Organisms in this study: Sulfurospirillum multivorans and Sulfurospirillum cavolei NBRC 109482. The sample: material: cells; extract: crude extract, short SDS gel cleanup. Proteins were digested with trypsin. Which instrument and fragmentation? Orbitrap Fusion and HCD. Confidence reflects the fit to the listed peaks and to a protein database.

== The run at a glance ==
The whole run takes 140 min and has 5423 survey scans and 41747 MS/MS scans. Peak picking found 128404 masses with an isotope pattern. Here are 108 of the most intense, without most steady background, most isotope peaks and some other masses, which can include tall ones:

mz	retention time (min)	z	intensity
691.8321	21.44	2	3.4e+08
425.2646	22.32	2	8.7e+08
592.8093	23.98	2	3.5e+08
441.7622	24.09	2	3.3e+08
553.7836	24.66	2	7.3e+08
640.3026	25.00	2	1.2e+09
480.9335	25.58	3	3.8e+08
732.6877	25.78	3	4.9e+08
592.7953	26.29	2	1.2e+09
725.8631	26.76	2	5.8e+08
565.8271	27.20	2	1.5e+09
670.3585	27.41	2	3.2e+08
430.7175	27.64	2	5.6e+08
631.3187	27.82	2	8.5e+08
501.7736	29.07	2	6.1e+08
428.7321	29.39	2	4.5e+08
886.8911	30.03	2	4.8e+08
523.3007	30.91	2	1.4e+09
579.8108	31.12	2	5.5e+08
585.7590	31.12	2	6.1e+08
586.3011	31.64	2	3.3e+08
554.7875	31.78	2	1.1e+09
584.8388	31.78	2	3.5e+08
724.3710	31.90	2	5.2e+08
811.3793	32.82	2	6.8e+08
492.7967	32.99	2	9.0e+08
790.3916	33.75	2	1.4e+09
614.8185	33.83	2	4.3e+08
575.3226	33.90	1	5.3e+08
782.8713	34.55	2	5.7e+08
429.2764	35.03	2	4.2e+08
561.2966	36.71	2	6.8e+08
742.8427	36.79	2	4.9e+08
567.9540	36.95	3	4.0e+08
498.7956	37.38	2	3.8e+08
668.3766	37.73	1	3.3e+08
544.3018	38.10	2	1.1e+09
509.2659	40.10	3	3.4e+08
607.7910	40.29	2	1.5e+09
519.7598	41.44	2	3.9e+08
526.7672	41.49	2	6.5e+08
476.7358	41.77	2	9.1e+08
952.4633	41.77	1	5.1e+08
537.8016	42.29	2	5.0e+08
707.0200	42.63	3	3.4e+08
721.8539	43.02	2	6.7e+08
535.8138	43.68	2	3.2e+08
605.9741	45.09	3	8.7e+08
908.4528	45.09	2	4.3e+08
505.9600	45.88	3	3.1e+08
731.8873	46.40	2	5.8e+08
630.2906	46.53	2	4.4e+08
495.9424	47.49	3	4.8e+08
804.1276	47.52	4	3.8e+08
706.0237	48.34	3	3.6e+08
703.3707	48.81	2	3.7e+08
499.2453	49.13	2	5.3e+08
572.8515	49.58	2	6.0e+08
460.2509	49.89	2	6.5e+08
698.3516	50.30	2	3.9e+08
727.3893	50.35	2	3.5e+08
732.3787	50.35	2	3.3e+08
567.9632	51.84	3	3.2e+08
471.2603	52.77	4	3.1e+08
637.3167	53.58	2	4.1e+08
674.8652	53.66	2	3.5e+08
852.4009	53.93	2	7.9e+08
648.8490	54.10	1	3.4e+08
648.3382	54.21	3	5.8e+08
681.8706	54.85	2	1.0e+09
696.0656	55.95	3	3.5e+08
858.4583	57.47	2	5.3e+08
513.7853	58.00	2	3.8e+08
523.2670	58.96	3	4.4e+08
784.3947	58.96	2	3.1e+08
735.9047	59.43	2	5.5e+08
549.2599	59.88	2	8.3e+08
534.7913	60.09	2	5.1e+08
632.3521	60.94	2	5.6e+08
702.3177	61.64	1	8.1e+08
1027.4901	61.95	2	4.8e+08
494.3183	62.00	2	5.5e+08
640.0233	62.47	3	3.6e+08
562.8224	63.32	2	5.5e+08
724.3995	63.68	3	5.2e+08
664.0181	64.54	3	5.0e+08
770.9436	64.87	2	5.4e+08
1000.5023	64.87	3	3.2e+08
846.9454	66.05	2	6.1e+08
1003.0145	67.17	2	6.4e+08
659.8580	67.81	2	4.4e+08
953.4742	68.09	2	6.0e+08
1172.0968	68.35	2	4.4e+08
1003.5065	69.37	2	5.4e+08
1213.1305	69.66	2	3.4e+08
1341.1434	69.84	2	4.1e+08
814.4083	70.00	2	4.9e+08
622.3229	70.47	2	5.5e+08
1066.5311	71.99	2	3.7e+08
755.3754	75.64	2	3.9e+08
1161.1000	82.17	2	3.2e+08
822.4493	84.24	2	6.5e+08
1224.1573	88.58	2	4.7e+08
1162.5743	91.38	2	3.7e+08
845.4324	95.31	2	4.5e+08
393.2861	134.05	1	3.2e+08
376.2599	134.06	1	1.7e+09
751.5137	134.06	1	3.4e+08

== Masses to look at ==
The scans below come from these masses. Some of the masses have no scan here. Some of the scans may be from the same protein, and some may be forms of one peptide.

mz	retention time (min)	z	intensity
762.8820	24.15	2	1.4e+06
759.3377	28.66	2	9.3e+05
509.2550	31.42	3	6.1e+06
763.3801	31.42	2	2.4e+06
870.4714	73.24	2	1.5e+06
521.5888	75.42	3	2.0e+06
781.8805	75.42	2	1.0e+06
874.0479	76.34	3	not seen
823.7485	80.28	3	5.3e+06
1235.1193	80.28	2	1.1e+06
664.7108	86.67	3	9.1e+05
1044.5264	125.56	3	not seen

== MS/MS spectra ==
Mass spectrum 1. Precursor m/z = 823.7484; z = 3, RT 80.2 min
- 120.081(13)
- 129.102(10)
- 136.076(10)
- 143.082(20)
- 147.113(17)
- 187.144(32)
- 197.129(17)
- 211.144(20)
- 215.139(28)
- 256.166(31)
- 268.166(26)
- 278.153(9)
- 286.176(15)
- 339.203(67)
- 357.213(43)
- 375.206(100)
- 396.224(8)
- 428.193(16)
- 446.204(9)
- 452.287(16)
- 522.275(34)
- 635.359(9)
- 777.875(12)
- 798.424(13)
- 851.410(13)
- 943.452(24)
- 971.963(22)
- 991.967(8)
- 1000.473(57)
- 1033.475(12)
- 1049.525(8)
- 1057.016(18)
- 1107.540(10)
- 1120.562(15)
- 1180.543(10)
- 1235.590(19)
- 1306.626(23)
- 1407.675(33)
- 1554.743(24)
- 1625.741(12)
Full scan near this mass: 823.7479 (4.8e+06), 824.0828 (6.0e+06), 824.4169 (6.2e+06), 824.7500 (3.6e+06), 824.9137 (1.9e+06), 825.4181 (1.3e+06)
Labelled peaks: 375.206 = y3 | 339.203 = b4-H2O | 1000.473 = y18++ | 357.213 = b4 | 522.275 = y4 | 1407.675 = y12 | 187.144 = int(LT-CO) | 256.166 = b3 | 215.139 = int(LT) | 268.166 = int(ALT-H2O) | 1554.743 = y13 | 943.452 = y16++ | 1306.626 = y11 | 971.963 = y17++ | 143.082 = b2 | 1235.590 = y10 | 1057.016 = y19++ | 197.129 = int(LT-H2O) | 147.113 = y1 | 452.287 = b5-H2O | 1120.562 = y9 | 286.176 = int(ALT) | 120.081 = imm(F) | 851.410 = y14++ | 798.424 = y6 | 777.875 = y13++ | 136.076 = imm(Y) | 1107.540 = y20++ | 129.102 = y1-H2O | 635.359 = y5 | 278.153 = y2 | 991.967 = y18-NH3++ | 1049.525 = y8
Likeliest peptide: AALTLGGPSFFTADANHYLFPMK
Estimated probability: 0.99
Source protein: Diguanylate cyclase (SMUL_2727, A0AA86DZ46)

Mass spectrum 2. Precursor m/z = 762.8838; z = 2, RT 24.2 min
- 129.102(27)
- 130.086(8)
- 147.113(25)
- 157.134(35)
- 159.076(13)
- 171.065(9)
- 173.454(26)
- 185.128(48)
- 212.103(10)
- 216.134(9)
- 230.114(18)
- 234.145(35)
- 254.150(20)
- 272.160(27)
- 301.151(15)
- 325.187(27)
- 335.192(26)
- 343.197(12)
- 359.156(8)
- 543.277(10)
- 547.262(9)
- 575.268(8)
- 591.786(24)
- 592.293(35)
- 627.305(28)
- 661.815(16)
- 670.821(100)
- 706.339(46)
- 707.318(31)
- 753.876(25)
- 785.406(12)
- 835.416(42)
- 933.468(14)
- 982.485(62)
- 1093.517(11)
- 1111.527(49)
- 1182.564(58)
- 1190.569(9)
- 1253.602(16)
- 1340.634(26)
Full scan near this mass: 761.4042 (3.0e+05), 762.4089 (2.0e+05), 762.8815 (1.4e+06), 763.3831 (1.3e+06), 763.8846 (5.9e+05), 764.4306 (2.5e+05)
Labelled peaks: 670.821 = y12++ | 982.485 = y8 | 1182.564 = y10 | 1111.527 = y9 | 185.128 = b2 | 706.339 = y13++ | 835.416 = y7 | 157.134 = a2 | 234.145 = y2 | 592.293 = y5 | 707.318 = y6 | 627.305 = y11++ | 129.102 = y1-H2O | 325.187 = b4-H2O | 272.160 = b3 | 335.192 = y3 | 1340.634 = y12 | 753.876 = prec-H2O++ | 147.113 = y1 | 591.786 = y10++ | 254.150 = b3-H2O | 230.114 = int(ASA) | 1253.602 = y11 | 661.815 = y12-H2O++ | 301.151 = int(ASAA) | 933.468 = b9 | 159.076 = int(AS) | 343.197 = b4 | 1093.517 = y9-H2O | 543.277 = b6 | 212.103 = int(ASA-H2O) | 216.134 = y2-H2O | 547.262 = y9-H2O++ | 1190.569 = b11 | 575.268 = y5-NH3 | 359.156 = int(QET) | 130.086 = y1-NH3
Likeliest peptide: LASAAEFKDQETSK
Estimated probability: 0.99
Source protein: HD/GAF domain-containing response regulator (SMUL_1210, A0AA86DXU2)

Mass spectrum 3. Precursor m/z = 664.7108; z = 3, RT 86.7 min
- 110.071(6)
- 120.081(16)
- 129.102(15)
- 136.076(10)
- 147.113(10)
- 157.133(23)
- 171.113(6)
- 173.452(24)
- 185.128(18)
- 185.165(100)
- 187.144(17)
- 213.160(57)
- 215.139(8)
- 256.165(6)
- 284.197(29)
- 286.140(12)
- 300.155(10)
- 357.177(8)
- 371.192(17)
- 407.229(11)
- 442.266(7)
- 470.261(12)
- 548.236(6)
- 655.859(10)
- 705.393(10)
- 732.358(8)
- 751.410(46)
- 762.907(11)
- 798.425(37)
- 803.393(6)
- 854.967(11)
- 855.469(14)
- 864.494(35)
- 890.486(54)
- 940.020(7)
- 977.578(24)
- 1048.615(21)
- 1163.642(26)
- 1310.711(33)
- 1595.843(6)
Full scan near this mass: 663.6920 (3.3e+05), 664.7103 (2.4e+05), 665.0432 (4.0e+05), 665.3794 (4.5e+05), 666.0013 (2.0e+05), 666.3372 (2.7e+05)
Labelled peaks: 185.165 = a2 | 213.160 = b2 | 890.486 = y16++ | 751.410 = y6 | 798.425 = y14++ | 864.494 = y7 | 1310.711 = y11 | 284.197 = b3 | 1163.642 = y10 | 977.578 = y8 | 157.133 = int(AI-CO) | 1048.615 = y9 | 185.128 = int(AI) | 371.192 = int(AIAD) | 120.081 = imm(F) | 129.102 = y1-H2O | 855.469 = y15++ isotope | 286.140 = int(ADV) | 854.967 = y15++ | 762.907 = y13++ | 407.229 = y3 | 136.076 = imm(Y) | 300.155 = int(IAD) | 705.393 = y12++ | 655.859 = y11++ | 147.113 = y1 | 940.020 = y17++ | 171.113 = int(VA) | 256.165 = int(AIA) | 1595.843 = y14
Likeliest peptide: IVAIADVFDALISTRPYK
Estimated probability: 0.99
Source protein: HD/GAF domain-containing response regulator (SMUL_1210, A0AA86DXU2)

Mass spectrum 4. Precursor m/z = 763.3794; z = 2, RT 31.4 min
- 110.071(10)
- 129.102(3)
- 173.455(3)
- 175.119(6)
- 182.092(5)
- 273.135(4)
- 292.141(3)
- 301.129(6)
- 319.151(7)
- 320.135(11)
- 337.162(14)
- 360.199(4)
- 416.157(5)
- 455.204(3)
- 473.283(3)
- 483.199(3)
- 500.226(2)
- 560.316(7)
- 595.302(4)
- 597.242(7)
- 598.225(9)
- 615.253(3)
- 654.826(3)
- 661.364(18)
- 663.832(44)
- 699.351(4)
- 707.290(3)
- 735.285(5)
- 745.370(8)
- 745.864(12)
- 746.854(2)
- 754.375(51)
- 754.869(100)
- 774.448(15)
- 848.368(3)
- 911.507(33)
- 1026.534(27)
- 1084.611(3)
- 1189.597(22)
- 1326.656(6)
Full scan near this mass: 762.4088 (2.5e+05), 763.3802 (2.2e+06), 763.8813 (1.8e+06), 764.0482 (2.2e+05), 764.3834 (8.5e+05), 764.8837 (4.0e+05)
Labelled peaks: 754.869 = prec-NH3++ | 754.375 = prec-H2O++ | 663.832 = y11++ | 911.507 = y8 | 1026.534 = y9 | 1189.597 = y10 | 661.364 = y6 | 774.448 = y7 | 337.162 = b3 | 320.135 = b3-NH3 | 110.071 = imm(H) | 598.225 = b5-NH3 | 560.316 = y5 | 319.151 = b3-H2O | 597.242 = b5-H2O | 175.119 = y1 | 1326.656 = y11 | 301.129 = int(HY) | 416.157 = int(HYD) | 182.092 = b2-H2O | 735.285 = b6-NH3 | 360.199 = y3 | 699.351 = y12++ | 595.302 = y10++ | 273.135 = int(HY-CO) | 615.253 = b5 | 483.199 = b4-NH3 | 654.826 = y11-H2O++ | 473.283 = y4 | 848.368 = b7-NH3 | 500.226 = b4
Likeliest peptide: QAHYDHLTSLANR
Estimated probability: 0.99
Source protein: Diguanylate cyclase (SMUL_2727, A0AA86DZ46)

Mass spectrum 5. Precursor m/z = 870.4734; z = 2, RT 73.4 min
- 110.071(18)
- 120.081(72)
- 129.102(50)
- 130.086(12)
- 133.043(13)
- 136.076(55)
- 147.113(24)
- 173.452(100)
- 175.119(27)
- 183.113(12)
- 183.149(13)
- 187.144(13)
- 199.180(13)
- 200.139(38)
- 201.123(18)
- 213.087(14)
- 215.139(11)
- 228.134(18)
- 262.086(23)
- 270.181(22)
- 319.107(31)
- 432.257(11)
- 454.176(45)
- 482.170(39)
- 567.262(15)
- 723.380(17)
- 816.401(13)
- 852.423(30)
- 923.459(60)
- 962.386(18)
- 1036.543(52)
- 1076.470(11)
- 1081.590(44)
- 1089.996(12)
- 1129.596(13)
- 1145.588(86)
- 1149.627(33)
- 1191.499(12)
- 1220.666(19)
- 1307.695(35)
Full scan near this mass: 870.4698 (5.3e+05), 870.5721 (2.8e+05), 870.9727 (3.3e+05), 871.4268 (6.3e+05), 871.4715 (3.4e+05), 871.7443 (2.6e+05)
Labelled peaks: 923.459 = y8 | 136.076 = imm(Y) | 1036.543 = y9 | 129.102 = a2 | 1307.695 = y12 | 1149.627 = y10 | 852.423 = y7 | 175.119 = y1 | 270.181 = b3 | 1220.666 = y11 | 723.380 = y6 | 432.257 = y4
Likeliest peptide: VGLYSALLAEQYGLSR
Estimated probability: 0.99
Source protein: HD/GAF domain-containing response regulator (SMUL_1210, A0AA86DXU2)

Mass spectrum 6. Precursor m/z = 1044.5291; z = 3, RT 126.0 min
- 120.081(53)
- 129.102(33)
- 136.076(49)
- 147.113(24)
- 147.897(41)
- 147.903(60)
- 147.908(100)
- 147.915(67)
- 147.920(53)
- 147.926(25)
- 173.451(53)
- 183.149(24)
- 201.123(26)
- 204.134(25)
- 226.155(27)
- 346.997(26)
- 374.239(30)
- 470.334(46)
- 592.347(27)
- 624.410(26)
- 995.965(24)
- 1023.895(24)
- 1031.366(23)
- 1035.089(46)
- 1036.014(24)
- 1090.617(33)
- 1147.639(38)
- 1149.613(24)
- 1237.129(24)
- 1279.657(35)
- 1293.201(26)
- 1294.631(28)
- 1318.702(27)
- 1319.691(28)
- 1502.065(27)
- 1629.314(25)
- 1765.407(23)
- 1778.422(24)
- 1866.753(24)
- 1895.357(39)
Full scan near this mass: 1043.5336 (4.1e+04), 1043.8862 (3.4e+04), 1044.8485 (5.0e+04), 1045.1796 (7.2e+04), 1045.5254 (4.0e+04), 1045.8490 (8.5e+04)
Labelled peaks: nothing assigned
Likeliest peptide: no peptide assigned

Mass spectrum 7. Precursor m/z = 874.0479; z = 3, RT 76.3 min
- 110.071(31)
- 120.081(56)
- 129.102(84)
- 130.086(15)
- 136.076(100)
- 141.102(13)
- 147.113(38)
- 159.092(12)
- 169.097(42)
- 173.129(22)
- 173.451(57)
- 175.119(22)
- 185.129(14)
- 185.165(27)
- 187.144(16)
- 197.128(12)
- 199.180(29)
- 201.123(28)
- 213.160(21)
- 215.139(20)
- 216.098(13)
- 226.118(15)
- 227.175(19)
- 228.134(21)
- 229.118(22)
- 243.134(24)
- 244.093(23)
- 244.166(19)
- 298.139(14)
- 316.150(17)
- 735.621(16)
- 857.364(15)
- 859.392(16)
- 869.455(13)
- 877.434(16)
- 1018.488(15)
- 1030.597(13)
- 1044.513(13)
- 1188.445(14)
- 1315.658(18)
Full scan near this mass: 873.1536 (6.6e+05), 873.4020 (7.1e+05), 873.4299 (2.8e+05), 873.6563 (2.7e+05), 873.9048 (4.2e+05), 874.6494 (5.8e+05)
Labelled peaks: nothing assigned
Likeliest peptide: no confident match

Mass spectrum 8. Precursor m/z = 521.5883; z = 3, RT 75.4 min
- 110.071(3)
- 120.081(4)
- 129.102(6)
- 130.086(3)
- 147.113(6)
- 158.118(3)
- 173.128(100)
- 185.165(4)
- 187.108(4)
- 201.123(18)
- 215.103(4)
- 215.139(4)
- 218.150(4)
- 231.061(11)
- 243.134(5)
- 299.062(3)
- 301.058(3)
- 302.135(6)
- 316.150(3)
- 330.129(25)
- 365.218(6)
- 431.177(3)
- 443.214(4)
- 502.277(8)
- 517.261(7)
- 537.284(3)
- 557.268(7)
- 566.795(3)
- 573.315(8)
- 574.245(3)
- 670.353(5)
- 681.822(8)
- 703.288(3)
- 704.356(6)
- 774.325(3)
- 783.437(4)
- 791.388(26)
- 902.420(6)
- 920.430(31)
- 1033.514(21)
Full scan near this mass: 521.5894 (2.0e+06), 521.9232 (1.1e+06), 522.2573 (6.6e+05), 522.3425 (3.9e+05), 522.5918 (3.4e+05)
Labelled peaks: 173.128 = a2 | 920.430 = y8 | 791.388 = y7 | 330.129 = int(DDV) | 1033.514 = y9 | 201.123 = b2 | 231.061 = int(DD) | 573.315 = y5 | 502.277 = y4 | 681.822 = y12++ | 517.261 = y9++ | 902.420 = y8-H2O | 147.113 = y1 | 704.356 = y6 | 129.102 = y1-H2O | 365.218 = y3 | 243.134 = int(LE) | 215.139 = int(LE-CO) | 443.214 = int(LDDV) | 187.108 = int(DV-CO) | 218.150 = y2 | 120.081 = imm(F) | 215.103 = int(DV) | 566.795 = y10++ | 316.150 = b3 | 431.177 = b4 | 110.071 = imm(H) | 130.086 = y1-NH3
Likeliest peptide: SLDDVLESMAHFAK
Estimated probability: 0.99
Source protein: HD/GAF domain-containing response regulator (SMUL_1210, A0AA86DXU2)

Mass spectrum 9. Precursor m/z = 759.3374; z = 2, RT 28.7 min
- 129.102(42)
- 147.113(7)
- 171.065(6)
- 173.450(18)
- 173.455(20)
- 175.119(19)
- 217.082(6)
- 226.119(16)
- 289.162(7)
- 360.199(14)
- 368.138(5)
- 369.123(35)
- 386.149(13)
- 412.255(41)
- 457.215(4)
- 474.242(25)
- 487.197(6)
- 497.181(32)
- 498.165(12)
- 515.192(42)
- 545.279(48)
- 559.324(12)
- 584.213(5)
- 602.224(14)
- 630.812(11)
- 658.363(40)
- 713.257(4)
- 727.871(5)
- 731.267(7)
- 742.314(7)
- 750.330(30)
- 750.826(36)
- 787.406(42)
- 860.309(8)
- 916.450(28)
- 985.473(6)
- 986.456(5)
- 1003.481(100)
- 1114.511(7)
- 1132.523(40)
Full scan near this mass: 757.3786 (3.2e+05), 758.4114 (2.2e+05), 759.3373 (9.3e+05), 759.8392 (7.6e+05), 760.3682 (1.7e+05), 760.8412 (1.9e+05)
Labelled peaks: 1003.481 = y9 | 545.279 = y5 | 515.192 = b4 | 787.406 = y7 | 658.363 = y6 | 1132.523 = y10 | 750.826 = prec-NH3++ | 369.123 = b3-NH3 | 497.181 = b4-H2O | 750.330 = prec-H2O++ | 916.450 = y8 | 474.242 = y4 | 175.119 = y1 | 226.119 = int(N[Ammonia-loss]K) | 602.224 = b5 | 360.199 = y3 | 386.149 = b3 | 498.165 = b4-NH3 | 630.812 = y11++ | 860.309 = b7 | 1114.511 = y10-H2O | 731.267 = b6 | 289.162 = y2 | 487.197 = b8++ | 985.473 = y9-H2O | 217.082 = int(ES) | 368.138 = b3-H2O | 986.456 = y9-NH3 | 584.213 = b5-H2O | 713.257 = b6-H2O | 457.215 = y4-NH3
Likeliest peptide: C[Carbamidomethyl]N[Ammonia-loss]KESEELANANR
Estimated probability: 0.90
Source protein: Diguanylate cyclase (SMUL_2727, A0AA86DZ46)

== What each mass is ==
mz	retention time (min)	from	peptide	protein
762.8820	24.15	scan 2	LASAAEFKDQETSK	HD/GAF domain-containing response regulator (A0AA86DXU2)
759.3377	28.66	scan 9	C[Carbamidomethyl]N[Ammonia-loss]KESEELANANR	Diguanylate cyclase (A0AA86DZ46)
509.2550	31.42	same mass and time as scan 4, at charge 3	QAHYDHLTSLANR	Diguanylate cyclase (A0AA86DZ46)
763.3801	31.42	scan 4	QAHYDHLTSLANR	Diguanylate cyclase (A0AA86DZ46)
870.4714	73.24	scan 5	VGLYSALLAEQYGLSR	HD/GAF domain-containing response regulator (A0AA86DXU2)
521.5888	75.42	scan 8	SLDDVLESMAHFAK	HD/GAF domain-containing response regulator (A0AA86DXU2)
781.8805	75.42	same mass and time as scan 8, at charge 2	SLDDVLESMAHFAK	HD/GAF domain-containing response regulator (A0AA86DXU2)
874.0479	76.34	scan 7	unlabelled	-
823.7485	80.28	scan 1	AALTLGGPSFFTADANHYLFPMK	Diguanylate cyclase (A0AA86DZ46)
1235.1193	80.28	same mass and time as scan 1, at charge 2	AALTLGGPSFFTADANHYLFPMK	Diguanylate cyclase (A0AA86DZ46)
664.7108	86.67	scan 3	IVAIADVFDALISTRPYK	HD/GAF domain-containing response regulator (A0AA86DXU2)
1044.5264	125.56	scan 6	unlabelled	-

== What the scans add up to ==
- Scans 1, 4 and 9: 3 peptides of Diguanylate cyclase (SMUL_2727, A0AA86DZ46). These scans cover residues 67-89, 134-146 and 172-184 of its 338 residues.
- Scans 2, 3, 5 and 8: 4 peptides of HD/GAF domain-containing response regulator (SMUL_1210, A0AA86DXU2). These scans cover residues 23-36, 177-190, 195-210 and 302-319 of its 363 residues.